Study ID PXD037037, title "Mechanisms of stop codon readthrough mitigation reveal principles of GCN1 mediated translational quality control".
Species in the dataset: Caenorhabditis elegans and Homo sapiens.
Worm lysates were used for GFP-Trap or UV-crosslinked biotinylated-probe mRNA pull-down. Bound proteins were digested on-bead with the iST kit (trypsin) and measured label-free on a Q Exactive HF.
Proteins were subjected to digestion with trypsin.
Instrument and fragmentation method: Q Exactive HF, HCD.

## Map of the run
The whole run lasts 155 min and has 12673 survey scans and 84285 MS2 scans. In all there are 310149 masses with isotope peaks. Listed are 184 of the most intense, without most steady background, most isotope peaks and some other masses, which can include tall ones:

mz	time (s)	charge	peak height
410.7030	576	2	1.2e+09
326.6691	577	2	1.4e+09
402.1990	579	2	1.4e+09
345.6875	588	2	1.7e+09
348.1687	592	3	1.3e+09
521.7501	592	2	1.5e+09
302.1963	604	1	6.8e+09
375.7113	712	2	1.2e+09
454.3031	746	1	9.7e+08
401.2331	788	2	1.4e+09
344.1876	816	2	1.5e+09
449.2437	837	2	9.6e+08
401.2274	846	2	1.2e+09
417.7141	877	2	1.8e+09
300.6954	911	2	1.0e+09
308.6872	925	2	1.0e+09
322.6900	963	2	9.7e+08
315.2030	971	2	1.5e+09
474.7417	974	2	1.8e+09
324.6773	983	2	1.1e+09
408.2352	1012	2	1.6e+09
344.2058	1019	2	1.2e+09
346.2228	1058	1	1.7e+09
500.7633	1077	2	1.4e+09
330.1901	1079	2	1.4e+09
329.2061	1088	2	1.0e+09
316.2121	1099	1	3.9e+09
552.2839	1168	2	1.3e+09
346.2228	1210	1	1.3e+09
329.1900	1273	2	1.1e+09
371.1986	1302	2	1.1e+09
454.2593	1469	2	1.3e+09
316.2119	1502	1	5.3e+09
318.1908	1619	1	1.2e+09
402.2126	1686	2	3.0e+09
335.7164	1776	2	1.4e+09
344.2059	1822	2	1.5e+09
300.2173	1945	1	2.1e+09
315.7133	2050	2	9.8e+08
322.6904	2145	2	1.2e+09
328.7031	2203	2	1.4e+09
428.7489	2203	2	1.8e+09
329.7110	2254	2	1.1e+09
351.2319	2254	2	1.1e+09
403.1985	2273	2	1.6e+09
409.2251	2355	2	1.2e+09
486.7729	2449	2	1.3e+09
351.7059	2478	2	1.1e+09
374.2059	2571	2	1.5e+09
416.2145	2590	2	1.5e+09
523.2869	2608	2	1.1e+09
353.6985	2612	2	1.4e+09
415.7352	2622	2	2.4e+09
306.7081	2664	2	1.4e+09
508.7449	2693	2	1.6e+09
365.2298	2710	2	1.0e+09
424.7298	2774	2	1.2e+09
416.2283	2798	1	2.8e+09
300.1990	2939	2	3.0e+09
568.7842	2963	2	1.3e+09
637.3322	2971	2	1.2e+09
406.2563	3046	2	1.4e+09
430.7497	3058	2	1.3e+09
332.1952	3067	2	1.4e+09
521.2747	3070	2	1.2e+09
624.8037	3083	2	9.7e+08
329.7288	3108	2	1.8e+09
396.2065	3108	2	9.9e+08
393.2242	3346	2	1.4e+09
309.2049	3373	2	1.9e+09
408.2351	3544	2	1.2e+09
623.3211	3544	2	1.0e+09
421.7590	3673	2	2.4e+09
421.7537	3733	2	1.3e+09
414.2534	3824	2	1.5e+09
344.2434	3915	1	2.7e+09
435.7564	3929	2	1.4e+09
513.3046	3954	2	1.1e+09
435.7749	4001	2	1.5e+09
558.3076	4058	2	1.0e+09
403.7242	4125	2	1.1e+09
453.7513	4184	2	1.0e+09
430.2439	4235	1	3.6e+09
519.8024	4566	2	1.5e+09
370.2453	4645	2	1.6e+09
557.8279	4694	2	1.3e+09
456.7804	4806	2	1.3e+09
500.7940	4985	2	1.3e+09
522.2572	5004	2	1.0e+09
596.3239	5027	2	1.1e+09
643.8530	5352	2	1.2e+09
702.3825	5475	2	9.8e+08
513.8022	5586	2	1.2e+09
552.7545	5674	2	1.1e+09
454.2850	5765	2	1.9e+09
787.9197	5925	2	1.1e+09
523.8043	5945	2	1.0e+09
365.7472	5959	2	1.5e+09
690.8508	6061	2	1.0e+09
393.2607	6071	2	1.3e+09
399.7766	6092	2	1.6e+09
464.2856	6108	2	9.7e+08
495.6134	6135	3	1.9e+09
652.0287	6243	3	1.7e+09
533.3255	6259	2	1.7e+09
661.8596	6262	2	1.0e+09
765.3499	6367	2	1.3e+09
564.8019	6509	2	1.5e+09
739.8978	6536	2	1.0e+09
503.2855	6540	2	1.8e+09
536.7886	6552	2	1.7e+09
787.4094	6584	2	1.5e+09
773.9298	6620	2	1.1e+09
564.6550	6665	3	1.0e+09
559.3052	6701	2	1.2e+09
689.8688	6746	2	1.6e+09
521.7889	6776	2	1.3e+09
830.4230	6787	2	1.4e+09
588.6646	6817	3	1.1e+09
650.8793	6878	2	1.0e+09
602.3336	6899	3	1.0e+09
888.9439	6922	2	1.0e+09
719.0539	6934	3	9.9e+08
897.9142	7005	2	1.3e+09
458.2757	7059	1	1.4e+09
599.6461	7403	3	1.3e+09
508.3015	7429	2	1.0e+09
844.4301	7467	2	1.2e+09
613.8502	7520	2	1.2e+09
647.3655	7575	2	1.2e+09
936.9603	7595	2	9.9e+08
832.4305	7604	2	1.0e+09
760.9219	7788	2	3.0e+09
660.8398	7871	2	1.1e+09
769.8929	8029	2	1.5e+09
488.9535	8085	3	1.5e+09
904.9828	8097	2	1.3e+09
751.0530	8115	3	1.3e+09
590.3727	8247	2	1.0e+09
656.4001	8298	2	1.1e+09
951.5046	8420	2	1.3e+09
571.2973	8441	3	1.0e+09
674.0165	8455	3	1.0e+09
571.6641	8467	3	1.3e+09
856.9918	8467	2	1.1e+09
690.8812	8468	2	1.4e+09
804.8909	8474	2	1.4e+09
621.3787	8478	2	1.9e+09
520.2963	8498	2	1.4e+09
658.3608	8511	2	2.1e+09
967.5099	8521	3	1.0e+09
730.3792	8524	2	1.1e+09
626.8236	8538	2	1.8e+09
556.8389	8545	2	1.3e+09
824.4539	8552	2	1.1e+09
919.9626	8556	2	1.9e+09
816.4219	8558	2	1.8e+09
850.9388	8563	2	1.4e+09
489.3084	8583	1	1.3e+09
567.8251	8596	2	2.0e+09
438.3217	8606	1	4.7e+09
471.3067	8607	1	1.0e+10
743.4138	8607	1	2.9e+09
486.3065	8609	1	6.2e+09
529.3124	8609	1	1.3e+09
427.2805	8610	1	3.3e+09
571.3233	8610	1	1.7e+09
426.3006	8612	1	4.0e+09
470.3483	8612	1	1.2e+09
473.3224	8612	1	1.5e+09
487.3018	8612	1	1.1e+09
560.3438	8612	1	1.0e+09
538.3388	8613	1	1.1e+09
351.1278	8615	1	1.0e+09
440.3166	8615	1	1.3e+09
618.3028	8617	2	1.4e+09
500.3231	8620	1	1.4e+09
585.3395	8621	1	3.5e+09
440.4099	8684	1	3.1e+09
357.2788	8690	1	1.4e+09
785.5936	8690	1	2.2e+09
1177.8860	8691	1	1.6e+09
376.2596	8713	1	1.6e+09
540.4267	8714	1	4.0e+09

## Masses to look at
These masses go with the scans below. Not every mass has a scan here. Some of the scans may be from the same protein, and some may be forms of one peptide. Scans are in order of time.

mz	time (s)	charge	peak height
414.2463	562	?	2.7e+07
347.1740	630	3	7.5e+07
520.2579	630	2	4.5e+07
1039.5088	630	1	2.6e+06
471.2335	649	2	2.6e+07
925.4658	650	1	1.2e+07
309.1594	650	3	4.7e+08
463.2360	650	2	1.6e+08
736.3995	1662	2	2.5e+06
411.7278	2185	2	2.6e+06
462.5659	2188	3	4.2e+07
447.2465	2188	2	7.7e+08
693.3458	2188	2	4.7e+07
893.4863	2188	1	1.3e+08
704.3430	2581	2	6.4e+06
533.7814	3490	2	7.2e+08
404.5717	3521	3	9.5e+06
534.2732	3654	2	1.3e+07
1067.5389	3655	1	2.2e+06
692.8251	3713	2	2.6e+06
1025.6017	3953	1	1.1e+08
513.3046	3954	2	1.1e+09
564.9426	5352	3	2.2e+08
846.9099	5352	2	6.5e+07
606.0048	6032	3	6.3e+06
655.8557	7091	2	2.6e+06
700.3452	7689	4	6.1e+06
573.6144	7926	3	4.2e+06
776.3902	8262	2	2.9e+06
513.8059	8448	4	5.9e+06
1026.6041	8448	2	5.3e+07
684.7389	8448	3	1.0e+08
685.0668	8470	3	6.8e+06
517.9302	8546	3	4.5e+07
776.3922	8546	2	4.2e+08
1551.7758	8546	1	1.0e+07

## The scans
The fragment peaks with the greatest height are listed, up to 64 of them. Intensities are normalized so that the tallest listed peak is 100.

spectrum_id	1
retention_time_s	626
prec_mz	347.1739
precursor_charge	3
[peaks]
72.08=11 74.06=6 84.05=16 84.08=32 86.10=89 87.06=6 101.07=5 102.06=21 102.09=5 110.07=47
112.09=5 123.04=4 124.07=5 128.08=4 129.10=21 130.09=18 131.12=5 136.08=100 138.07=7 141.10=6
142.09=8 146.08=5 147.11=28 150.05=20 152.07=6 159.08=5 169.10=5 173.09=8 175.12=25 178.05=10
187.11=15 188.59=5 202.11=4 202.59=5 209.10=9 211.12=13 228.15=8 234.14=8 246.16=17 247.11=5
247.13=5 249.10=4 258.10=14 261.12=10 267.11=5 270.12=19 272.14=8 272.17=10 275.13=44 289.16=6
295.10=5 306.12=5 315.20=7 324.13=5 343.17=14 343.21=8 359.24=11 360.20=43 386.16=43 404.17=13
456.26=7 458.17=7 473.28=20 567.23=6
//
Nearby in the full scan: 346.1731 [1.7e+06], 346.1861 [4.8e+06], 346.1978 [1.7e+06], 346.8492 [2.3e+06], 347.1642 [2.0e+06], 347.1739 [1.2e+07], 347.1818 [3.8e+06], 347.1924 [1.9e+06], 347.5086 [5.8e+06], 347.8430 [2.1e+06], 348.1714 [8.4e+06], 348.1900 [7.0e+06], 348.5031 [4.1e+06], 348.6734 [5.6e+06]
Proposed sequence: HHEYLARN
P(correct): 0.99
Protein: Small ribosomal subunit protein uS5 (rps-2, P51403)
Matched peaks:
immonium E-H2O	84.05
immonium L/I	86.10
immonium N	87.06
immonium E	102.06
immonium H	110.07
immonium R-NH3	112.09
immonium Y	136.08
b2(2+)	138.07
b3(2+)	202.59
internal-AR	228.15
a2	247.13
internal-HE-H2O	249.10
internal-HE	267.11
y2-NH3	272.14
b2	275.13
y2	289.16
y3-NH3	343.17
y3	360.20
b3-H2O	386.16
b3	404.17
y4-NH3	456.26
y4	473.28
b4	567.23

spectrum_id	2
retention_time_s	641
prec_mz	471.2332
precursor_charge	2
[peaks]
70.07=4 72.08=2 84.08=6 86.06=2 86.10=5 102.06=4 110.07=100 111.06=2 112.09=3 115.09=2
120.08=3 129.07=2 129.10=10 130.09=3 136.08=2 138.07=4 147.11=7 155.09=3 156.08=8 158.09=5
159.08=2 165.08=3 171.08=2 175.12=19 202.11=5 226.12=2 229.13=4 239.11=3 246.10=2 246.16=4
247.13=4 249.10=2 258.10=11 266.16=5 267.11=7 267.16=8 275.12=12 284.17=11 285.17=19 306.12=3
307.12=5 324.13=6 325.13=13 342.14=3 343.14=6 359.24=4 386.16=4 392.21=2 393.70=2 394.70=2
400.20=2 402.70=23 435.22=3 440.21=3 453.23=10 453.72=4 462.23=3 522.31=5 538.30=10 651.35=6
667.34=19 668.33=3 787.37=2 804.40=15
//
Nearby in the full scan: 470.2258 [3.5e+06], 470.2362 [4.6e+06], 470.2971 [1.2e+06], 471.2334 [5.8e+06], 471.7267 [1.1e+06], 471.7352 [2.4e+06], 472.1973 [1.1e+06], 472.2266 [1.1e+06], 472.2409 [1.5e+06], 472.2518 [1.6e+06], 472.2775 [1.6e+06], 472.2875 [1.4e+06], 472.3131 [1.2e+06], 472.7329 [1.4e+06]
Proposed sequence: no confident match

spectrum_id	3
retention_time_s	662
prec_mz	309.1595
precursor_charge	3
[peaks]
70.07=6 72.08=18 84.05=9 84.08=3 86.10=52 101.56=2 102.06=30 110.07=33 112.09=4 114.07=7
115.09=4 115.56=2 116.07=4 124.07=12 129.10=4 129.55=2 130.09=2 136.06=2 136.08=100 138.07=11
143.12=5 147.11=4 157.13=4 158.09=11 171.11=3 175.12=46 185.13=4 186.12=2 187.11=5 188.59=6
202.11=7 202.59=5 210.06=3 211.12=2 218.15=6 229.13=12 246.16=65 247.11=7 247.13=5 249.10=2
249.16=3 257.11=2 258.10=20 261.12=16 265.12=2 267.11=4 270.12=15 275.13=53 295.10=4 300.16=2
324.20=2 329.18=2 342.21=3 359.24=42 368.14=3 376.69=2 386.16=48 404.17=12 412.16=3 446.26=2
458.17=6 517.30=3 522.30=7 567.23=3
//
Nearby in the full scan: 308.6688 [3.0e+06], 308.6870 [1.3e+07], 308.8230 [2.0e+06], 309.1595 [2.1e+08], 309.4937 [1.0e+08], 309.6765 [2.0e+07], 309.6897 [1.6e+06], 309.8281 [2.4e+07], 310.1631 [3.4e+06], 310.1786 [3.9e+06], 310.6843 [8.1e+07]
Against scan 1, this peptide measures about 114.04 Da lighter. Shared peaks include scan 1's b2, b2(2+), b3, b3(2+) and b4. Moved by the same mass: that scan's y2 to 175.12 (y1 here), y3 to 246.16 (y2 here), y4 to 359.24 (y3 here).
Proposed sequence: HHEYLAR
P(correct): 0.99
Protein: Small ribosomal subunit protein uS5 (rps-2, P51403)
Matched peaks:
immonium E-H2O	84.05
immonium L/I	86.10
immonium E	102.06
immonium H	110.07
immonium R-NH3	112.09
immonium Y	136.08
b2(2+)	138.07
internal-LA-CO	157.13
y1-NH3	158.09
y1	175.12
internal-LA	185.13
b3(2+)	202.59
y2-NH3	229.13
y2	246.16
a2	247.13
internal-HE-H2O	249.10
b2-H2O	257.11
internal-HE	267.11
b2	275.13
y3-NH3	342.21
y3	359.24
b3-H2O	386.16
b3	404.17
y4	522.30
b4	567.23

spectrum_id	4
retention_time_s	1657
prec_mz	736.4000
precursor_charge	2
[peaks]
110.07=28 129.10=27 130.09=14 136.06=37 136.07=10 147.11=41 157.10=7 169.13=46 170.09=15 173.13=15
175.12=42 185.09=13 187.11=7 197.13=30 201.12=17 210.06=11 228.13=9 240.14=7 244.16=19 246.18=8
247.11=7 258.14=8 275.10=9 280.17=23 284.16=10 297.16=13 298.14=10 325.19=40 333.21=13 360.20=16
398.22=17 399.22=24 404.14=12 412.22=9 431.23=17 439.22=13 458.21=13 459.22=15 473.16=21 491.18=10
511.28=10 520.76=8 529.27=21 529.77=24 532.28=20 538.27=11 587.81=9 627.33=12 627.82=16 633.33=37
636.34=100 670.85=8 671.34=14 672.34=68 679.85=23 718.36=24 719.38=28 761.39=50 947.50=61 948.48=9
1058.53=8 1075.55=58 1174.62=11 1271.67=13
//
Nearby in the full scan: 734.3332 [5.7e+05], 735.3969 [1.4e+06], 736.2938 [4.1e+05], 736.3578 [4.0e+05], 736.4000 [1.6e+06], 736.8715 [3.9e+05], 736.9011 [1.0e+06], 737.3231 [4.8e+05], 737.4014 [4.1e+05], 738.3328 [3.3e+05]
Proposed sequence: ISPVQK[Carboxymethyl]QTTAGQR
P(correct): 0.75
Protein: Small ribosomal subunit protein uS5 (rps-2, P51403), if the peptide is right
Matched peaks:
internal-SP-CO	157.10
internal-PV-CO	169.13
a2	173.13
y1	175.12
internal-SP	185.09
internal-PV	197.13
b2	201.12
internal-VQ	228.13
b3-H2O	280.17
internal-SPV	284.16
internal-PVQ	325.19
y3	360.20
internal-SPVQ	412.22
y4	431.23
y9-H2O(2+)	529.27
y9-NH3(2+)	529.77
y5	532.28
y9(2+)	538.27
y10(2+)	587.81
y11-H2O(2+)	627.33
y11-NH3(2+)	627.82
y6	633.33
y11(2+)	636.34
y12-H2O(2+)	670.85
y12-NH3(2+)	671.34
y12(2+)	679.85
y7	761.39
y8	947.50
y9-NH3	1058.53
y9	1075.55
y10	1174.62
y11	1271.67

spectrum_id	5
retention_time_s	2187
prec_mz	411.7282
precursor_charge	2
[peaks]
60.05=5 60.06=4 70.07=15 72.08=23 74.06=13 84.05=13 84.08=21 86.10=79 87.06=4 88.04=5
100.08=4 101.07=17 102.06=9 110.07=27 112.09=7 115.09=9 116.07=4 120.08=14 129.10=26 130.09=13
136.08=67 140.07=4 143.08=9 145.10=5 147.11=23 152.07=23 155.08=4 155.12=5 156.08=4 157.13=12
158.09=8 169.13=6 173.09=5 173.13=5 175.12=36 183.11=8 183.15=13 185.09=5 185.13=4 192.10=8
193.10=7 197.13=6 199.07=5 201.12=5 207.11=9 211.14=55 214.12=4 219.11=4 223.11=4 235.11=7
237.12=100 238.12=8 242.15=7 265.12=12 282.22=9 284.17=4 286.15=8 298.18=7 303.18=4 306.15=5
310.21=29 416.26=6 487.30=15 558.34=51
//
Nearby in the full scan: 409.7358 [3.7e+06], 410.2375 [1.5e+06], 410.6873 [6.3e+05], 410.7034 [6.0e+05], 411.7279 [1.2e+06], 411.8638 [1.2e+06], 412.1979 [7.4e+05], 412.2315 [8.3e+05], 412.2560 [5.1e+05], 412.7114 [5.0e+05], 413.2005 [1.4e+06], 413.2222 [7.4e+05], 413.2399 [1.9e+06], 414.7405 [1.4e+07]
Proposed sequence: TYAALQR
P(correct): 0.98
Protein: Small ribosomal subunit protein uS5 (rps-2, P51403)
Matched peaks:
a1	74.06
immonium Q-NH3	84.05
immonium L/I	86.10
immonium Q	101.07
immonium R-NH3	112.09
internal-AA-CO	115.09
immonium Y	136.08
internal-AA	143.08
internal-AL-CO	157.13
y1-NH3	158.09
y1	175.12
internal-AL	185.13
internal-YA-CO	207.11
internal-YA	235.11
a2	237.12
internal-LQ	242.15
b2	265.12
y2-NH3	286.15
y2	303.18
internal-YAA	306.15
y3	416.26
y4	487.30
y5	558.34

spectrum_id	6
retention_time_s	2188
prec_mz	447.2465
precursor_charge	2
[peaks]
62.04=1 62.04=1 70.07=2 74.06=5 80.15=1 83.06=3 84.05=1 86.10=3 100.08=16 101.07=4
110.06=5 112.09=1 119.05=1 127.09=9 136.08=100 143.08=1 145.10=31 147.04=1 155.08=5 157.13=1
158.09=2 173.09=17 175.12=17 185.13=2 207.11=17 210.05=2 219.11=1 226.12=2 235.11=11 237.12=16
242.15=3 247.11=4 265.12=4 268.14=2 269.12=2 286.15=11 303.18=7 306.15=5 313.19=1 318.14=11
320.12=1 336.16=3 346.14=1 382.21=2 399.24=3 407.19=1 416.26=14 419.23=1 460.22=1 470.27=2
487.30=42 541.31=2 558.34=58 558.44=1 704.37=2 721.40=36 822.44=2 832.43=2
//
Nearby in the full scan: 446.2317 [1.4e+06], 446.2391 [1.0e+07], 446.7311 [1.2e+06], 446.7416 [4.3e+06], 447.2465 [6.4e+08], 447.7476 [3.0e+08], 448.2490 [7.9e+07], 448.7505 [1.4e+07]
Compared with scan 5, the neutral mass is about 71.04 Da heavier. Recurring here: that scan's y1, y2, y3, y4 and y5. Moved by the same mass: scan 5's b2 to 336.16 (b3 here).
Proposed sequence: ATYAALQR
P(correct): 0.99
Protein: Small ribosomal subunit protein uS5 (rps-2, P51403)
Matched peaks:
immonium T	74.06
immonium Q-NH3	84.05
immonium L/I	86.10
immonium Q	101.07
immonium R-NH3	112.09
immonium Y	136.08
internal-AA	143.08
a2	145.10
b2-H2O	155.08
internal-AL-CO	157.13
y1-NH3	158.09
b2	173.09
y1	175.12
internal-AL	185.13
internal-YA-CO	207.11
internal-YA	235.11
internal-TY-CO	237.12
internal-LQ	242.15
internal-TY-H2O	247.11
internal-TY	265.12
y2-NH3	286.15
y2	303.18
internal-YAA	306.15
internal-ALQ	313.19
b3-H2O	318.14
b3	336.16
y3-NH3	399.24
b4	407.19
y3	416.26
b5-H2O	460.22
y4-NH3	470.27
y4	487.30
y5-NH3	541.31
y5	558.34
y6-NH3	704.37
y6	721.40
y7	822.44

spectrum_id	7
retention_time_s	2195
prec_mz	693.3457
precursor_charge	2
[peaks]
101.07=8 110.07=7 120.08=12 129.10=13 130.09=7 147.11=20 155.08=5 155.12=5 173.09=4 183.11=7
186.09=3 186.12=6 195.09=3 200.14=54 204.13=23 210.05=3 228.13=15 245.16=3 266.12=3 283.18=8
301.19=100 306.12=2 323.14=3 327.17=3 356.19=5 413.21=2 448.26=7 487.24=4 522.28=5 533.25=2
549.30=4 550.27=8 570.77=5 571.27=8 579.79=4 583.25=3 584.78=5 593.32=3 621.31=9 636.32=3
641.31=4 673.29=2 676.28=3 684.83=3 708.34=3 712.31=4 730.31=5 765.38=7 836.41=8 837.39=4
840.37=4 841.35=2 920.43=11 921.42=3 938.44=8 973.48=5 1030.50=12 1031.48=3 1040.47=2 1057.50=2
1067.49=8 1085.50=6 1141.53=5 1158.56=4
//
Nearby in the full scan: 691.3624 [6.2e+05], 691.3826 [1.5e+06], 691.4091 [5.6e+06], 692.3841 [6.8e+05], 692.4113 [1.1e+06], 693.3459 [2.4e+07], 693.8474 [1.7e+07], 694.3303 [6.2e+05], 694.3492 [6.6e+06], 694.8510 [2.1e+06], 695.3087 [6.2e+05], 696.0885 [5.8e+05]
Proposed sequence: NIQGHASETFPGK
P(correct): 0.99
Protein: long-chain-fatty-acid--CoA ligase (acs-4, Q20121)
Matched peaks:
immonium Q	101.07
immonium H	110.07
immonium F	120.08
y1-H2O	129.10
y1-NH3	130.09
y1	147.11
internal-PG	155.08
internal-QG	186.09
y2-H2O	186.12
internal-GH	195.09
a2	200.14
y2	204.13
b2	228.13
internal-GHA	266.12
y3-H2O	283.18
y3	301.19
internal-QGH	323.14
b3	356.19
b4	413.21
y4	448.26
y9(2+)	487.24
a5	522.28
b5-NH3	533.25
y5	549.30
b5	550.27
y11-H2O(2+)	570.77
y11-NH3(2+)	571.27
y11(2+)	579.79
a6	593.32
b6	621.31
y12(2+)	636.32
precursor-NH3(2+)	684.83
b7	708.34
y7	765.38
y8	836.41
b8	837.39
b9-H2O	920.43
b9-NH3	921.42
b9	938.44
y9	973.48
y10	1030.50
b10-H2O	1067.49
b10	1085.50
y11-NH3	1141.53
y11	1158.56

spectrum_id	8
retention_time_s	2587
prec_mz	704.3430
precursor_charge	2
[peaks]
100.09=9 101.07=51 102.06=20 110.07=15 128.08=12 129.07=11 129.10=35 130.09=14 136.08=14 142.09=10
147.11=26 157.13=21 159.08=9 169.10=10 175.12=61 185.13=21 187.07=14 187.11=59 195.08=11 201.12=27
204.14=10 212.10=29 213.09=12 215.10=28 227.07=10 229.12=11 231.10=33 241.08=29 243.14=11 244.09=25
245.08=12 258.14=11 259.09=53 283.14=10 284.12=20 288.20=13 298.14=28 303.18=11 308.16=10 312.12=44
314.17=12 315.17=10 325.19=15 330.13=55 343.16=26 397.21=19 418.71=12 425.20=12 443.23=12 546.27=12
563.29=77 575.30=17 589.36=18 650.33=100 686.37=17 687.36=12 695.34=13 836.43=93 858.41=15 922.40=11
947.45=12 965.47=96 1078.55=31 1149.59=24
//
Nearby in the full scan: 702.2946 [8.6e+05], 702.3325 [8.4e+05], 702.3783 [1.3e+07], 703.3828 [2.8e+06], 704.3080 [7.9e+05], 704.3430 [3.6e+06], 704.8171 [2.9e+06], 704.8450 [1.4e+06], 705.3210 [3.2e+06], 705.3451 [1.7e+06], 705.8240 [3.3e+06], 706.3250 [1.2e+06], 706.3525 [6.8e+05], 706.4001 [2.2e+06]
Proposed sequence: EEALEK[Carboxymethyl]SPYQR
P(correct): 0.75
Protein: Small ribosomal subunit protein uS5 (rps-2, P51403), if the peptide is right
Matched peaks:
immonium Q	101.07
a1	102.06
immonium Y	136.08
internal-AL-CO	157.13
y1	175.12
internal-AL	185.13
a2	231.10
b2-H2O	241.08
internal-LE	243.14
b2	259.09
y2	303.18
b3-H2O	312.12
internal-EAL	314.17
b3	330.13
y6(2+)	418.71
b4-H2O	425.20
y4-NH3	546.27
y4	563.29
y9(2+)	575.30
y5	650.33
precursor-H2O(2+)	695.34
y6	836.43
y7	965.47
y8	1078.55
y9	1149.59

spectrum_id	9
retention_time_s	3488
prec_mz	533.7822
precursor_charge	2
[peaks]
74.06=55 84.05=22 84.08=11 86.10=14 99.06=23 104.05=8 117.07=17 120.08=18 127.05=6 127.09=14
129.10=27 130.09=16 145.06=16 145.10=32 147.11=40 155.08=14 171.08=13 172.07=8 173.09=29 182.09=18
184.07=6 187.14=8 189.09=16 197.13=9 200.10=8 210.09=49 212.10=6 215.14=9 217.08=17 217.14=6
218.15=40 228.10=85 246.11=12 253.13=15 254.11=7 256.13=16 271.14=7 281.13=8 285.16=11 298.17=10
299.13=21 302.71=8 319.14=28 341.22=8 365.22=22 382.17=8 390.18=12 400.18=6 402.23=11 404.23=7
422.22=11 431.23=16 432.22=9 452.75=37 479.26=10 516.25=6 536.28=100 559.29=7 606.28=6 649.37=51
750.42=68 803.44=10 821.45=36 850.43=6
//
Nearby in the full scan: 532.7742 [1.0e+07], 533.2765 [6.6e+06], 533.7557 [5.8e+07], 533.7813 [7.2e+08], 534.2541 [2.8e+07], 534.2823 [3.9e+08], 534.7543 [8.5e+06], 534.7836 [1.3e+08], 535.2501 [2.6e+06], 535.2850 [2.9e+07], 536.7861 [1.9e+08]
Proposed sequence: GSTATLGNFAK
P(correct): 0.99
Protein: Small ribosomal subunit protein uS5 (rps-2, P51403)
Matched peaks:
immonium T	74.06
immonium K-NH3	84.08
immonium L/I	86.10
a2	117.07
immonium F	120.08
b2-H2O	127.05
y1-H2O	129.10
y1-NH3	130.09
b2	145.06
internal-TA-CO	145.10
y1	147.11
internal-TA-H2O	155.08
internal-ST-H2O	171.08
internal-GN	172.07
internal-TA	173.09
internal-TL-CO	187.14
internal-ST	189.09
internal-TL-H2O	197.13
internal-TL	215.14
y2	218.15
b3-H2O	228.10
b3	246.11
internal-LGN	285.16
b4-H2O	299.13
internal-GNF	319.14
y3	365.22
internal-GNFA	390.18
b5-H2O	400.18
y8-H2O(2+)	402.23
internal-LGNF	432.22
y9-H2O(2+)	452.75
y4	479.26
y5	536.28
y6	649.37
y7	750.42
y8-H2O	803.44
y8	821.45

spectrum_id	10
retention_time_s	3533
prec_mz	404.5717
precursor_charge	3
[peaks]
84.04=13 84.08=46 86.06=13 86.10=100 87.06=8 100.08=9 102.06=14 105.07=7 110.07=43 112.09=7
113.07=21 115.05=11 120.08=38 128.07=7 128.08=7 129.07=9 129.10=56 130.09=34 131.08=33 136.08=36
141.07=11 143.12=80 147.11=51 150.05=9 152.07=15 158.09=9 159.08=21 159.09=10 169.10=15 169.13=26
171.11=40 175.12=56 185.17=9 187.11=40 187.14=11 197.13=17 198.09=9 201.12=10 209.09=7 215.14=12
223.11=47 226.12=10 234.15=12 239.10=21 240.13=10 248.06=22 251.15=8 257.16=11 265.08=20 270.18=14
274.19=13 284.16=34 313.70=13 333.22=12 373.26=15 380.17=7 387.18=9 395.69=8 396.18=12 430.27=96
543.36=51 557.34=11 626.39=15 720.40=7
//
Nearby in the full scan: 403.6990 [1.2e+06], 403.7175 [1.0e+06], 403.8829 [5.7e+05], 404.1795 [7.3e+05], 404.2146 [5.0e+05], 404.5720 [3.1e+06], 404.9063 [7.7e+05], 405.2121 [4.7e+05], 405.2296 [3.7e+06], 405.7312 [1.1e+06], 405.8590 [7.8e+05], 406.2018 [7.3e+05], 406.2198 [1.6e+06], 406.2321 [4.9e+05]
Proposed sequence: GTGIVSAPVPK[Carboxymethyl]K
P(correct): 0.40
Protein: Small ribosomal subunit protein uS5 (rps-2, P51403) (or a close relative), if the peptide is right
Matched peaks:
immonium K-NH3	84.08
immonium L/I	86.10
y1-H2O	129.10
y1-NH3	130.09
a2	131.08
b2-H2O	141.07
y1	147.11
b2	159.08
b3-H2O	198.09
internal-GIV	270.18
y5(2+)	313.70
y2	333.22
y3	430.27
y5	626.39

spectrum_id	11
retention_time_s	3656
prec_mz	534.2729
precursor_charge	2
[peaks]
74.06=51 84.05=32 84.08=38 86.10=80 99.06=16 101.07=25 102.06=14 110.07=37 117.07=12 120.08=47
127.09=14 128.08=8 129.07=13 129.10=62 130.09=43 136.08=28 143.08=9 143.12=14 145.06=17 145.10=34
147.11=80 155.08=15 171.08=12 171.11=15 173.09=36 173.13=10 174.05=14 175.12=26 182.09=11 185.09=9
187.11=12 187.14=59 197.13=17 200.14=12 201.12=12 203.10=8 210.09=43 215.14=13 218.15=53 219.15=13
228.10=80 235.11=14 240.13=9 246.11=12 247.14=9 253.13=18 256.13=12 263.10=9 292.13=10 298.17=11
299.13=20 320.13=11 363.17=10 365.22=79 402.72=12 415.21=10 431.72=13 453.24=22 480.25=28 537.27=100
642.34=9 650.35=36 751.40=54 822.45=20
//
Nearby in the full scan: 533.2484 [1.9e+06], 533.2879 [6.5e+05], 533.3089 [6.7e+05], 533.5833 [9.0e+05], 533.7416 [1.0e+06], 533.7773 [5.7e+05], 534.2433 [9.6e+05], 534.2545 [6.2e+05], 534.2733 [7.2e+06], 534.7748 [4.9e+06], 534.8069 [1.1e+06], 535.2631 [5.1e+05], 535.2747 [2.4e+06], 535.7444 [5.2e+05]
Relative to scan 9, the neutral mass is about 0.98 Da heavier. The peaks in common include scan 9's b2, b3, y1, y2 and y3. Shifted by that mass: that scan's y4 to 480.25, y5 to 537.27, y6 to 650.35, y7 to 751.40.
Proposed sequence: GSTATLGN[Deamidated]FAK
P(correct): 0.99
Protein: Small ribosomal subunit protein uS5 (rps-2, P51403)
Matched peaks:
immonium T	74.06
immonium K-NH3	84.08
immonium L/I	86.10
a2	117.07
immonium F	120.08
y1-H2O	129.10
y1-NH3	130.09
internal-LG-CO	143.12
b2	145.06
internal-TA-CO	145.10
y1	147.11
internal-TA-H2O	155.08
internal-LG	171.11
internal-TA	173.09
internal-TL-CO	187.14
internal-TL-H2O	197.13
y2-H2O	200.14
y2-NH3	201.12
internal-TL	215.14
y2	218.15
b3-H2O	228.10
internal-N[Deamidated]F-CO	235.11
b3	246.11
internal-N[Deamidated]F	263.10
b4-H2O	299.13
internal-GN[Deamidated]F	320.13
y3	365.22
y8-H2O(2+)	402.72
y9-H2O(2+)	453.24
y4	480.25
y5	537.27
y6	650.35
y7	751.40

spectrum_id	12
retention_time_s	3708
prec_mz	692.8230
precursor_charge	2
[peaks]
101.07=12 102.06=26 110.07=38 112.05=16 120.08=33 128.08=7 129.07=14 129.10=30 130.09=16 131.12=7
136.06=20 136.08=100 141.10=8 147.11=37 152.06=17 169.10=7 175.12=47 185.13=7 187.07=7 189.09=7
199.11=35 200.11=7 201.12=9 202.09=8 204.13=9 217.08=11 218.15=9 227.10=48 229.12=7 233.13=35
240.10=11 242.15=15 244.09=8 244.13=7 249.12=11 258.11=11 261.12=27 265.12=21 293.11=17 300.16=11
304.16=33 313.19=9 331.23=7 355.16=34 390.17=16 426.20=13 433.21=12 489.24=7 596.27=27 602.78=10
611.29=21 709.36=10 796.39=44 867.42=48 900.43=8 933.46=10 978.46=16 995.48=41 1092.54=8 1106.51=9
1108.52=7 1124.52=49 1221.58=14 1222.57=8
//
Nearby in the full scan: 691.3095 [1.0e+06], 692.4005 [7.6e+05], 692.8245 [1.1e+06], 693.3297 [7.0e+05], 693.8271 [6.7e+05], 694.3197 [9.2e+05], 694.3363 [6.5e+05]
Proposed sequence: YPEQASIYEER
P(correct): 0.99
Protein: Peptidase S9 prolyl oligopeptidase catalytic domain-containing protein (dpf-4, Q19086)
Matched peaks:
immonium Q	101.07
immonium E	102.06
immonium Y	136.08
y1	175.12
internal-PE-CO	199.11
internal-QA	200.11
internal-SI	201.12
internal-PE	227.10
a2	233.13
internal-EQ-H2O	240.10
internal-EQ	258.11
b2	261.12
internal-YE-CO	265.12
internal-YE	293.11
y2	304.16
internal-PEQ	355.16
b3	390.17
internal-PEQA	426.20
y3	433.21
y8-H2O(2+)	489.24
y4	596.27
y10-NH3(2+)	602.78
y10(2+)	611.29
y5	709.36
y6	796.39
y7	867.42
y8-NH3	978.46
y8	995.48
y9-H2O	1106.51
y9	1124.52
y10	1221.58

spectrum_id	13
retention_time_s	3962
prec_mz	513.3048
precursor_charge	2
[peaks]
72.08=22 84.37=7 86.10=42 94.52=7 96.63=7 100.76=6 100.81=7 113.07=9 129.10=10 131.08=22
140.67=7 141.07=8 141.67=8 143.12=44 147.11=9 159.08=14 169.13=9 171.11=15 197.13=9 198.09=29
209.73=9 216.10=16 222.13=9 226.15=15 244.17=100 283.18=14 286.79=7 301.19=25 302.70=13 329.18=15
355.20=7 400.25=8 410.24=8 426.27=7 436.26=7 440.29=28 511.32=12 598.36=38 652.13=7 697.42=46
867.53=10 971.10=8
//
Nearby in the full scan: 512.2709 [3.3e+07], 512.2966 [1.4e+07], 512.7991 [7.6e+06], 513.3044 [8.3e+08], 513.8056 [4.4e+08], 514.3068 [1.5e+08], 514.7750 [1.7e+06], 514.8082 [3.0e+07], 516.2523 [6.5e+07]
Proposed sequence: GTGIVSAPVPK
P(correct): 0.99
Protein: Small ribosomal subunit protein uS5 (rps-2, P51403) (or a close relative)
Matched peaks:
immonium V	72.08
immonium L/I	86.10
y1-H2O	129.10
a2	131.08
b2-H2O	141.07
internal-GI-CO	143.12
y1	147.11
b2	159.08
internal-PV-CO	169.13
internal-GI	171.11
internal-PV	197.13
b3-H2O	198.09
b3	216.10
y2-H2O	226.15
y2	244.17
a4	301.19
b4	329.18
internal-VSAP	355.20
b5-H2O	410.24
y4	440.29
y5	511.32
y6	598.36
y7	697.42
y9	867.53

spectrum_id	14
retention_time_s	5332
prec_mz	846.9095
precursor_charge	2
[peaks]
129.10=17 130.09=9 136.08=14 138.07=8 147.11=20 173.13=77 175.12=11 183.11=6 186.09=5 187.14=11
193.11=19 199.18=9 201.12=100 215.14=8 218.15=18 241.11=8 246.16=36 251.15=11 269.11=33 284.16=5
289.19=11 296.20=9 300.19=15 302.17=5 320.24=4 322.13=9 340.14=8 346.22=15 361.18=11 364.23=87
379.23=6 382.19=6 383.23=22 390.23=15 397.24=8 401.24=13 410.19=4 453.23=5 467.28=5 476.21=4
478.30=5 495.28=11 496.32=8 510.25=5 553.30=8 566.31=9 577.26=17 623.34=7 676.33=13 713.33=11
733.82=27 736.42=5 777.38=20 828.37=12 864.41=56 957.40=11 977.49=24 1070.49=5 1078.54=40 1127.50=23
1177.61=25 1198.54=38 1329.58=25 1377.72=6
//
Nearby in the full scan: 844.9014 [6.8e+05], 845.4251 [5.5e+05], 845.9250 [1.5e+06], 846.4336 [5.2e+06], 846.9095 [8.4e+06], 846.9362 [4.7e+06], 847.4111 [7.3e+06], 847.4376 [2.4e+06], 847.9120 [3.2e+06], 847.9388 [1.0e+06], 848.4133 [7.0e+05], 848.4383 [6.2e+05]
Proposed sequence: LLHMAGIEDC[Carbamidomethyl]YTAAK
P(correct): 0.99
Protein: Small ribosomal subunit protein uS5 (rps-2, P51403)
Matched peaks:
y1-H2O	129.10
y1-NH3	130.09
immonium Y	136.08
y1	147.11
a2	199.18
y2-NH3	201.12
y2	218.15
internal-HM-CO	241.11
internal-LH	251.15
internal-HM	269.11
y3	289.19
internal-HMA	340.14
b3-H2O	346.22
b3	364.23
internal-LHM	382.19
y4	390.23
internal-LHMA	453.23
b4	495.28
y5	553.30
b5	566.31
b6	623.34
y6	713.33
y13(2+)	733.82
b7	736.42
y8	957.40
y9	1070.49
y10	1127.50
y11	1198.54
y12	1329.58

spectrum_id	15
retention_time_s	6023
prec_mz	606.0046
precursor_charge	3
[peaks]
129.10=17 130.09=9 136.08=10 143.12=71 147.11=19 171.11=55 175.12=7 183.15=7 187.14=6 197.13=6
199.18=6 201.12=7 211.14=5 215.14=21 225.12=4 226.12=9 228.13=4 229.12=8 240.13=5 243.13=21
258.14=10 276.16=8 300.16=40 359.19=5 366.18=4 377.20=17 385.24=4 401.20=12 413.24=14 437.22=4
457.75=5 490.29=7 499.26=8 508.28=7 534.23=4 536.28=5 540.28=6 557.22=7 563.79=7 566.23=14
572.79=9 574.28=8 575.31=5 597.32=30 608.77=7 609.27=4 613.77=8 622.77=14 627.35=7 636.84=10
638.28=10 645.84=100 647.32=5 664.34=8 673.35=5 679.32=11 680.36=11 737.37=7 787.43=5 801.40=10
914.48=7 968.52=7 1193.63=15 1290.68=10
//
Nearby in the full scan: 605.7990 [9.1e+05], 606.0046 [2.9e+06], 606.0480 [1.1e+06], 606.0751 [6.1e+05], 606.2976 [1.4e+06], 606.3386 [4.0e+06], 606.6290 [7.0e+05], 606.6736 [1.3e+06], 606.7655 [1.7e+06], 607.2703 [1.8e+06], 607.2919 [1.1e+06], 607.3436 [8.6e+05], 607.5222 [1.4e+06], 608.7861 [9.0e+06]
Proposed sequence: AVELLPPQNVQHLTEK
P(correct): 0.99
Protein: Survival of motor neuron-related-splicing factor 30 (tdrd-3, Q965Q9)
Matched peaks:
y1-H2O	129.10
y1-NH3	130.09
a2	143.12
y1	147.11
b2	171.11
internal-LP-CO	183.15
internal-LT-CO	187.14
internal-LT-H2O	197.13
internal-VE-CO	201.12
internal-LP	211.14
internal-LT	215.14
internal-EL-H2O	225.12
internal-PQ	226.12
internal-VQ	228.13
internal-VE	229.12
internal-EL	243.13
y2-H2O	258.14
y2	276.16
b3	300.16
y3-H2O	359.19
y3	377.20
a4	385.24
b4	413.24
internal-PPQN	437.22
y4	490.29
internal-PPQNV	536.28
y9-NH3(2+)	540.28
y10(2+)	597.32
y5	627.35
y11-H2O(2+)	636.84
y11(2+)	645.84
internal-PPQNVQ	664.34
y8	968.52
y10	1193.63
y11	1290.68

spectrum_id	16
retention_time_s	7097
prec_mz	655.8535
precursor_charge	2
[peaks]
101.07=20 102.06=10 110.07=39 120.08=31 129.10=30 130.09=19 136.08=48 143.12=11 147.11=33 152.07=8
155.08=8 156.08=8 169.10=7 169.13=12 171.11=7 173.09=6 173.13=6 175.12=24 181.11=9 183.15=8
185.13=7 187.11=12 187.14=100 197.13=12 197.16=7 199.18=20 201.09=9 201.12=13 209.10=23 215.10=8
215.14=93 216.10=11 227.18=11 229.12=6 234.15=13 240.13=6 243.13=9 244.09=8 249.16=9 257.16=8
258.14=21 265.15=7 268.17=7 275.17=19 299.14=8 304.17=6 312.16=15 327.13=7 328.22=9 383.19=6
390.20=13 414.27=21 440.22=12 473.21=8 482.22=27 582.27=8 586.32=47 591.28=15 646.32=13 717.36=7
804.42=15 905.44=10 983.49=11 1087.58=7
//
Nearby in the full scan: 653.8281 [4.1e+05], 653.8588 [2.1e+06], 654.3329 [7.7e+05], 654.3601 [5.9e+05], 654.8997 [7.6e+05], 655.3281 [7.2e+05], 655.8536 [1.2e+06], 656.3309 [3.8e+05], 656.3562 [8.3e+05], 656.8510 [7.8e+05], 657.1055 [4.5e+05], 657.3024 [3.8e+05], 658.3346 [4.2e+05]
Proposed sequence: unknown

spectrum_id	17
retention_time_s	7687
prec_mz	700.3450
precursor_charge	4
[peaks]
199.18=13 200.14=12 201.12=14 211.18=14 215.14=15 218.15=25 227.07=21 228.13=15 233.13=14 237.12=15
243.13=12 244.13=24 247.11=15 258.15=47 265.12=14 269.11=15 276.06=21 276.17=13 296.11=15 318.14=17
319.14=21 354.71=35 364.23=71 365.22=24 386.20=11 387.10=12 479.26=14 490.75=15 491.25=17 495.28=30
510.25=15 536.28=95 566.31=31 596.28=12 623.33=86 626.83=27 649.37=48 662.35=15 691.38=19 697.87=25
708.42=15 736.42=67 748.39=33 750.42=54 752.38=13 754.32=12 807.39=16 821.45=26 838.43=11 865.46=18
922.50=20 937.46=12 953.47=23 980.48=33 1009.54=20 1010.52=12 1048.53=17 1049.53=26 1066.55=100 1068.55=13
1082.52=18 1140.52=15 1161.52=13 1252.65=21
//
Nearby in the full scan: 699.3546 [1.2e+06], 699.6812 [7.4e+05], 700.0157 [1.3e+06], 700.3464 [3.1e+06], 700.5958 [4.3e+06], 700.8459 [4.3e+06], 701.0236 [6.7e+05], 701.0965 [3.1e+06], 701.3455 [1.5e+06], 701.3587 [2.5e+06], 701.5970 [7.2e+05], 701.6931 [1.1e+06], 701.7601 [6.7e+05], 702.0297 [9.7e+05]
Against scan 14, this peptide measures about 1105.55 Da heavier. Recurring here: scan 14's b3, b4, b5, b6, b7 and y2. Moved by the same mass: scan 14's y1 to 1252.65 (y12 here).
Proposed sequence: LLHMAGIEDC[Carbamidomethyl]YTAAK[Carboxymethyl]GSTATLGNFAK
P(correct): 0.75
Protein: Small ribosomal subunit protein uS5 (rps-2, P51403), if the peptide is right
Matched peaks:
a2	199.18
y2-H2O	200.14
y2-NH3	201.12
internal-TL	215.14
y2	218.15
internal-YT-CO	237.12
internal-IE	243.13
internal-K[Carboxymethyl]G	244.13
internal-YT-H2O	247.11
internal-AK[Carboxymethyl]	258.15
internal-YT	265.12
internal-HM	269.11
internal-DC[Carbamidomethyl]	276.06
internal-GNF	319.14
b3	364.23
y3	365.22
internal-AAK[Carboxymethyl]G	386.20
y4	479.26
b9(2+)	490.75
b9(2+) M+1	491.25
b4	495.28
y5	536.28
b5	566.31
b6	623.33
y12(2+)	626.83
y6	649.37
y13(2+)	662.35
y14(2+)	697.87
a7	708.42
b7	736.42
y15(2+)	748.39
y7	750.42
y8	821.45
b8	865.46
y9	922.50
b9	980.48
y10	1009.54
y11-NH3	1049.53
y11	1066.55
b10	1140.52
y12	1252.65

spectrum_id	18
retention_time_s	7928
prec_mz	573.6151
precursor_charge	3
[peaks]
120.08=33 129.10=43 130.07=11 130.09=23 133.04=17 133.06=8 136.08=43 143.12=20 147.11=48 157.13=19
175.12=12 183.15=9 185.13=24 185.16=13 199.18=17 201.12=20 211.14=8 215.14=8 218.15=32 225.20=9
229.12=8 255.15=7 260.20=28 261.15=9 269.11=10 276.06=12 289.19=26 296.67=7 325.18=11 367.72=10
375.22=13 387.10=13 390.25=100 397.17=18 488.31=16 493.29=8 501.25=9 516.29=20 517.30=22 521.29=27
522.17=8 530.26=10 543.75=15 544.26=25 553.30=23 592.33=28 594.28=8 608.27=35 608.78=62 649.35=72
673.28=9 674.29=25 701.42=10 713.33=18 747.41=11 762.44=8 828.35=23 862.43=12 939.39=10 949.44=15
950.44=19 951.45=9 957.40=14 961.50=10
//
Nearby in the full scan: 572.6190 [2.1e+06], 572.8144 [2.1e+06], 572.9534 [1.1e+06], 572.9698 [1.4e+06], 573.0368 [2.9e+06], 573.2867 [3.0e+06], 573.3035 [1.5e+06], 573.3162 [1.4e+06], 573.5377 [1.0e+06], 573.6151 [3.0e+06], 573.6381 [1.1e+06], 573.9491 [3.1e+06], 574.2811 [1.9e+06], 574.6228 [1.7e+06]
Relative to scan 14, this peptide measures about 26.02 Da heavier. The peaks in common include scan 14's y1, y2, y3, y5, y6 and y8. Moved by the same mass: that scan's b3 to 390.25, b4 to 521.29, b5 to 592.33, b6 to 649.35, b7 to 762.44.
Proposed sequence: [Delta:H(2)C(2)]-LLHMAGIEDC[Carbamidomethyl]YTAAK
P(correct): 0.90
Protein: Small ribosomal subunit protein uS5 (rps-2, P51403)
Matched peaks:
y1-H2O	129.10
y1-NH3	130.09
immonium C(cam)	133.04
immonium Y	136.08
y1	147.11
y2-NH3	201.12
y2	218.15
a2	225.20
b4(2+)	261.15
internal-HM	269.11
internal-DC[Carbamidomethyl]	276.06
y3	289.19
b5(2+)	296.67
b3	390.25
internal-HMAG	397.17
a4	493.29
b4	521.29
y5	553.30
b5	592.33
b6	649.35
y6	713.33
b7	762.44
y7	828.35
y8-H2O	939.39
y8	957.40

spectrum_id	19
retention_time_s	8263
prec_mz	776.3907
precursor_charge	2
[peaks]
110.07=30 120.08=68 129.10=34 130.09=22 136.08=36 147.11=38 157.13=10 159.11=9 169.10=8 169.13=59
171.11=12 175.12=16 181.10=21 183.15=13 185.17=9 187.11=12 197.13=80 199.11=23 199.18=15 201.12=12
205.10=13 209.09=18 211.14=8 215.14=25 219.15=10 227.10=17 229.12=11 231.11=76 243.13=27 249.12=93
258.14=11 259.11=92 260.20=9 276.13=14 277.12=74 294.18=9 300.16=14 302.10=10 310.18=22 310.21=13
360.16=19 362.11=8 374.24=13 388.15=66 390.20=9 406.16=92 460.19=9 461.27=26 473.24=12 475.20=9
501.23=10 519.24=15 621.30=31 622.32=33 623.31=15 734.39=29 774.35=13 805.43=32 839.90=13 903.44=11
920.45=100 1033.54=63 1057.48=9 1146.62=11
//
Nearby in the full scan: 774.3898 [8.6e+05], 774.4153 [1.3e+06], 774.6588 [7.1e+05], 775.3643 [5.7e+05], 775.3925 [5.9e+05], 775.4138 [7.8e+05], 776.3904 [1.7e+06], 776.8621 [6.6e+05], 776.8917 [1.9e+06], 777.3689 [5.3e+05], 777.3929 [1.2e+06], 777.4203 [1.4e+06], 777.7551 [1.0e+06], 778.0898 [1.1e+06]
Proposed sequence: EFEIIDALC[Carbamidomethyl]SNLK
P(correct): 0.99
Protein: Small ribosomal subunit protein uS5 (rps-2, P51403)
Matched peaks:
immonium F	120.08
y1-H2O	129.10
y1-NH3	130.09
y1	147.11
internal-ID-CO	201.12
internal-EI-CO	215.14
internal-ID	229.12
internal-EI	243.13
a2	249.12
b2-H2O	259.11
y2	260.20
b2	277.12
internal-IDA	300.16
internal-C[Carbamidomethyl]SN	362.11
y3	374.24
b3-H2O	388.15
internal-FEI	390.20
b3	406.16
internal-DALC[Carbamidomethyl]	460.19
y4	461.27
internal-LC[Carbamidomethyl]SN	475.20
b4-H2O	501.23
b4	519.24
y5	621.30
y6	734.39
y7	805.43
y8-NH3	903.44
y8	920.45
y9	1033.54
y10	1146.62

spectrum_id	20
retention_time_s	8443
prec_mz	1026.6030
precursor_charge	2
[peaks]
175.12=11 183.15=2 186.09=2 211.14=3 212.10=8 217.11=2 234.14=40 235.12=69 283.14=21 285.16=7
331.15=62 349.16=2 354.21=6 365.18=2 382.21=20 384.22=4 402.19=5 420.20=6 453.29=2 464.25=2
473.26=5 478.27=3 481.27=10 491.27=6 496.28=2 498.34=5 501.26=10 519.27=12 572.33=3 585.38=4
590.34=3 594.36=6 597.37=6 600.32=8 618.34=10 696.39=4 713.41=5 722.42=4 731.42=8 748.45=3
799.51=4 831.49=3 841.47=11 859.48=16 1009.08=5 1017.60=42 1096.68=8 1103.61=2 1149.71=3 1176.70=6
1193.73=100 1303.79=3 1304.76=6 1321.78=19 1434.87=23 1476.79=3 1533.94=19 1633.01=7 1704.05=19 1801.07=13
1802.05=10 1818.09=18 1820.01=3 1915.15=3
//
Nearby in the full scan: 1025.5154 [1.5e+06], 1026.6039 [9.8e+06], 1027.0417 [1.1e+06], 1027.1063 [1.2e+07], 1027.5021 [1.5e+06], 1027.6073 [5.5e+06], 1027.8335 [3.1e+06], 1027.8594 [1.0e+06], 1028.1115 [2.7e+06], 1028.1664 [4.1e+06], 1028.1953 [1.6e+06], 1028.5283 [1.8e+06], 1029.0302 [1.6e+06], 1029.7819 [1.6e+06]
Proposed sequence: HPNAVVLQPPTVTISPLIR
P(correct): 0.99
Protein: ATP synthase F(0) complex subunit e, mitochondrial (CELE_R04F11.2, Q21732)
Matched peaks:
y1	175.12
internal-PL-CO	183.15
internal-NA	186.09
internal-PL	211.14
internal-PN	212.10
b2-H2O	217.11
b2	235.12
internal-PNA	283.14
internal-NAV	285.16
b3-H2O	331.15
b3	349.16
internal-PNAV	382.21
internal-NAVV	384.22
b4-H2O	402.19
b4	420.20
a5	491.27
internal-PPTVT	496.28
y4	498.34
b5-H2O	501.26
b5	519.27
y5	585.38
a6	590.34
internal-PNAVVL	594.36
y11(2+)	597.37
b6-H2O	600.32
b6	618.34
b7-H2O	713.41
b7	731.42
y7	799.51
b8-H2O	841.47
b8	859.48
precursor-H2O(2+)	1017.60
y10	1096.68
y11-NH3	1176.70
y11	1193.73
y12-H2O	1303.79
y12-NH3	1304.76
y12	1321.78
y13	1434.87
y14	1533.94
y15	1633.01
y16	1704.05
y17-NH3	1801.07
y17	1818.09
y18	1915.15

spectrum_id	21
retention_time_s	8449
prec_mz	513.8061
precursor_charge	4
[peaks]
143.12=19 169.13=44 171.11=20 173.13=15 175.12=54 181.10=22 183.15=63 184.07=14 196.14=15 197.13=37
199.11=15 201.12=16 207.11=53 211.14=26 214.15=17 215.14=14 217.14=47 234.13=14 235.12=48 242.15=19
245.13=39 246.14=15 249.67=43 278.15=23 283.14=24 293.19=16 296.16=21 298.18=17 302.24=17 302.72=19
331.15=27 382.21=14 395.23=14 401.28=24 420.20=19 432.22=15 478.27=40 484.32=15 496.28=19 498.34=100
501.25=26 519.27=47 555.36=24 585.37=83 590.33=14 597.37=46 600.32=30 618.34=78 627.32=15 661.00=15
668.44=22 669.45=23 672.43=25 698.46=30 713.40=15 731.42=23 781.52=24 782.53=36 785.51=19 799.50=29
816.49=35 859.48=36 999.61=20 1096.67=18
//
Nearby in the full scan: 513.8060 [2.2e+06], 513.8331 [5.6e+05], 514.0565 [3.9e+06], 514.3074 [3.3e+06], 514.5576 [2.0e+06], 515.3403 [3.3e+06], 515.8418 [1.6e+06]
Same neutral mass as scan 20, at another charge and at about the same time. The peaks in common include that scan's b7, b8, y1, y4, y5, y7, y10 and y11(2+).
Proposed sequence: HPNAVVLQPPTVTISPLIR
P(correct): 0.99
Protein: ATP synthase F(0) complex subunit e, mitochondrial (CELE_R04F11.2, Q21732)
Matched peaks:
internal-AV-CO	143.12
internal-AV	171.11
internal-TV-CO	173.13
y1	175.12
internal-PT-H2O	181.10
internal-PL-CO	183.15
internal-TI-H2O	197.13
internal-PT	199.11
internal-TV	201.12
internal-PL	211.14
internal-LQ-CO	214.15
internal-TI	215.14
b2	235.12
internal-LQ	242.15
y4(2+)	249.67
internal-PPT-H2O	278.15
internal-PNA	283.14
y5(2+)	293.19
internal-PPT	296.16
internal-PTV	298.18
b3-H2O	331.15
internal-PNAV	382.21
internal-PPTV	395.23
y3	401.28
b4	420.20
internal-PPTVT	496.28
y4	498.34
b5-H2O	501.25
b5	519.27
y5	585.37
y11(2+)	597.37
b6-H2O	600.32
b6	618.34
y6	698.46
b7-H2O	713.40
b7	731.42
y7	799.50
b8	859.48
y9	999.61
y10	1096.67

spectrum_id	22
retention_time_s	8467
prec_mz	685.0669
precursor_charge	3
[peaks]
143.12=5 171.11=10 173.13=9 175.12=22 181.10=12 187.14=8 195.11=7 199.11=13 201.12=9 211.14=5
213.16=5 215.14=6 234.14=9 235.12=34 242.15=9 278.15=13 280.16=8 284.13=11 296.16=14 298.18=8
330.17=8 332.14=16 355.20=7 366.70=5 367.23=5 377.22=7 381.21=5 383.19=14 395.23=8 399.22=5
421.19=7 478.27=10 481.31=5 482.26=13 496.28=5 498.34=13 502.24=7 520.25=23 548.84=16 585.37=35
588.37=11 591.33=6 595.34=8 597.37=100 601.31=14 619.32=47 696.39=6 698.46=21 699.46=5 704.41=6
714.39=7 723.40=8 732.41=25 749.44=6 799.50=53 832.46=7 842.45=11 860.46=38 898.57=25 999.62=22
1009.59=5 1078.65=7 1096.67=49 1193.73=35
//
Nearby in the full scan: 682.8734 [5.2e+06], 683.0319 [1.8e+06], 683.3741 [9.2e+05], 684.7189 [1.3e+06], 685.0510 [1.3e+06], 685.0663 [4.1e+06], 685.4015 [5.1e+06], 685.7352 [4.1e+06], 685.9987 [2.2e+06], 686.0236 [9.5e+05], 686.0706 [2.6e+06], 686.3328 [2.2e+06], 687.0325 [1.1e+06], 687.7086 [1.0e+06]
Relative to scan 21, this peptide measures about 0.98 Da heavier. The peaks in common include that scan's y1, y4, y5, y6, y7, y9, y10 and y11(2+). Moved by the same mass: that scan's b4 to 421.19, b5 to 520.25, b6 to 619.32, b7 to 732.41, b8 to 860.46.
Proposed sequence: HPN[Deamidated]AVVLQPPTVTISPLIR
P(correct): 0.98
Protein: ATP synthase F(0) complex subunit e, mitochondrial (CELE_R04F11.2, Q21732)
Matched peaks:
internal-AV-CO	143.12
internal-AV	171.11
internal-TV-CO	173.13
y1	175.12
internal-PT-H2O	181.10
internal-TI-CO	187.14
internal-PP	195.11
internal-PT	199.11
internal-TV	201.12
internal-PL	211.14
internal-VL	213.16
internal-TI	215.14
b2	235.12
internal-LQ	242.15
internal-PPT-H2O	278.15
internal-PTV-H2O	280.16
internal-PN[Deamidated]A	284.13
internal-PPT	296.16
internal-PTV	298.18
b3-H2O	332.14
b7(2+)	366.70
internal-PN[Deamidated]AV	383.19
internal-PPTV	395.23
internal-PTVT	399.22
b4	421.19
y4-NH3	481.31
internal-PN[Deamidated]AVV	482.26
internal-PPTVT	496.28
y4	498.34
b5-H2O	502.24
b5	520.25
y10(2+)	548.84
y5	585.37
y11-H2O(2+)	588.37
a6	591.33
internal-PN[Deamidated]AVVL	595.34
y11(2+)	597.37
b6-H2O	601.31
b6	619.32
y6	698.46
a7	704.41
b7-H2O	714.39
b7	732.41
y7	799.50
a8	832.46
b8-H2O	842.45
b8	860.46
y8	898.57
y9	999.62
y10-H2O	1078.65
y10	1096.67
y11	1193.73

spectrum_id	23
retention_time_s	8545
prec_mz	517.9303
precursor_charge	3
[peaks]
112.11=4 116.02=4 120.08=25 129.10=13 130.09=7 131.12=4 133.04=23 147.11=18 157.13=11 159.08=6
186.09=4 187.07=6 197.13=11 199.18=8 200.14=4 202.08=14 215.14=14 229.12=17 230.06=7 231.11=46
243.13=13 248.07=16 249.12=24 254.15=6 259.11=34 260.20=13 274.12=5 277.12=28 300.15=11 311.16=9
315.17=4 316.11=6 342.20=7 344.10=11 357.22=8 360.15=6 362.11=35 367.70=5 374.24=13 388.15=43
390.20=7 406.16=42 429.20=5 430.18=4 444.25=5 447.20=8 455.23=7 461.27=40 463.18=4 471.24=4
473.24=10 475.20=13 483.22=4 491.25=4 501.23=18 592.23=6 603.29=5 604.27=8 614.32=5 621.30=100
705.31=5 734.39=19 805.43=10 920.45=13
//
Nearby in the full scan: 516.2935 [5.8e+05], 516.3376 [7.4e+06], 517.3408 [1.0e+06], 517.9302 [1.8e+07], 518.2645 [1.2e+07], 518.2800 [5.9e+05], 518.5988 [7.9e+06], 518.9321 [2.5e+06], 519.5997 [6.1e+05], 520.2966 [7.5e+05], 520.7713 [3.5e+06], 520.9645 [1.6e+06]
Same neutral mass as scan 19, in a different charge state, but 5 min later. Recurring here: scan 19's y1, y2, y3, y4, y5, y6, y7 and y8.
Proposed sequence: EFEIIDALC[Carbamidomethyl]SNLK
P(correct): 0.99
Protein: Small ribosomal subunit protein uS5 (rps-2, P51403)
Matched peaks:
immonium F	120.08
y1-H2O	129.10
y1-NH3	130.09
immonium C(cam)	133.04
y1	147.11
internal-DA-CO	159.08
internal-DA	187.07
internal-SN	202.08
internal-EI-CO	215.14
internal-ID	229.12
internal-C[Carbamidomethyl]S-H2O	230.06
internal-EI	243.13
internal-C[Carbamidomethyl]S	248.07
a2	249.12
b2-H2O	259.11
y2	260.20
internal-LC[Carbamidomethyl]	274.12
b2	277.12
internal-IDA	300.15
y5(2+)	311.16
internal-SNL	315.17
internal-IID	342.20
internal-C[Carbamidomethyl]SN-H2O	344.10
y3-NH3	357.22
internal-C[Carbamidomethyl]SN	362.11
y6(2+)	367.70
y3	374.24
b3-H2O	388.15
internal-FEI	390.20
b3	406.16
y4-NH3	444.25
y4	461.27
internal-EIID	471.24
internal-LC[Carbamidomethyl]SN	475.20
b4-H2O	501.23
y5-H2O	603.29
y5-NH3	604.27
b5-H2O	614.32
y5	621.30
y6	734.39
y7	805.43
y8	920.45

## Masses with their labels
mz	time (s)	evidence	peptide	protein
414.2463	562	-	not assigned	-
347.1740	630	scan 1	HHEYLARN	rps-2
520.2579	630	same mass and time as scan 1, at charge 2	HHEYLARN	rps-2
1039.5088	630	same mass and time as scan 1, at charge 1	HHEYLARN	rps-2
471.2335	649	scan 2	not assigned	-
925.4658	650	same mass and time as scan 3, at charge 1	HHEYLAR	rps-2
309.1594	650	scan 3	HHEYLAR	rps-2
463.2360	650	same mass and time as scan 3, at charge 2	HHEYLAR	rps-2
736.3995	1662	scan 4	ISPVQK[Carboxymethyl]QTTAGQR (uncertain)	rps-2, if the peptide is right
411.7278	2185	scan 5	TYAALQR	rps-2
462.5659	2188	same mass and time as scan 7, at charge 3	NIQGHASETFPGK	acs-4
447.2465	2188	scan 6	ATYAALQR	rps-2
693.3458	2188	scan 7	NIQGHASETFPGK	acs-4
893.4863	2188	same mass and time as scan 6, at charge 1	ATYAALQR	rps-2
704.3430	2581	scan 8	EEALEK[Carboxymethyl]SPYQR (uncertain)	rps-2, if the peptide is right
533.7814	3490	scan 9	GSTATLGNFAK	rps-2
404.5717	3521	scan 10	GTGIVSAPVPK[Carboxymethyl]K (only a guess)	rps-2 (or a close relative), if the peptide is right
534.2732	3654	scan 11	GSTATLGN[Deamidated]FAK	rps-2
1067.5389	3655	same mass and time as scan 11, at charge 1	GSTATLGN[Deamidated]FAK	rps-2
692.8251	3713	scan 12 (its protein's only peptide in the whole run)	YPEQASIYEER	dpf-4 (rests on one peptide)
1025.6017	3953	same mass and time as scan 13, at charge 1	GTGIVSAPVPK	rps-2 (or a close relative)
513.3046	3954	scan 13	GTGIVSAPVPK	rps-2 (or a close relative)
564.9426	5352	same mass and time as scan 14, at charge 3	LLHMAGIEDC[Carbamidomethyl]YTAAK	rps-2
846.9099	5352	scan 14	LLHMAGIEDC[Carbamidomethyl]YTAAK	rps-2
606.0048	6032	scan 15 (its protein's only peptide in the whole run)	AVELLPPQNVQHLTEK	tdrd-3 (rests on one peptide)
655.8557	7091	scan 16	not assigned	-
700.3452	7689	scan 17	LLHMAGIEDC[Carbamidomethyl]YTAAK[Carboxymethyl]GSTATLGNFAK (uncertain)	rps-2, if the peptide is right
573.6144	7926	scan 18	[Delta:H(2)C(2)]-LLHMAGIEDC[Carbamidomethyl]YTAAK	rps-2
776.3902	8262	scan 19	EFEIIDALC[Carbamidomethyl]SNLK	rps-2
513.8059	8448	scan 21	HPNAVVLQPPTVTISPLIR	ATP synthase F(0) complex subunit e, mitochondrial (Q21732)
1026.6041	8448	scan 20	HPNAVVLQPPTVTISPLIR	ATP synthase F(0) complex subunit e, mitochondrial (Q21732)
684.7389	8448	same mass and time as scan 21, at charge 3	HPNAVVLQPPTVTISPLIR	ATP synthase F(0) complex subunit e, mitochondrial (Q21732)
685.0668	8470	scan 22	HPN[Deamidated]AVVLQPPTVTISPLIR	ATP synthase F(0) complex subunit e, mitochondrial (Q21732)
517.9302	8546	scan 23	EFEIIDALC[Carbamidomethyl]SNLK	rps-2
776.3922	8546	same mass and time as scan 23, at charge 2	EFEIIDALC[Carbamidomethyl]SNLK	rps-2
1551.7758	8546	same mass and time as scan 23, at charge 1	EFEIIDALC[Carbamidomethyl]SNLK	rps-2

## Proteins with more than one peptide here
- Scans 1, 3, 5, 6, 9, 11, 13, 14, 18, 19 and 23: 8 peptides of Small ribosomal subunit protein uS5 (rps-2, P51403). These scans cover residues 87-99, 197-207, 209-242 and 265-272 of its 272 residues. 1 of the peptides could also come from a close relative. Scans 4, 8, 10 and 17 may belong here too.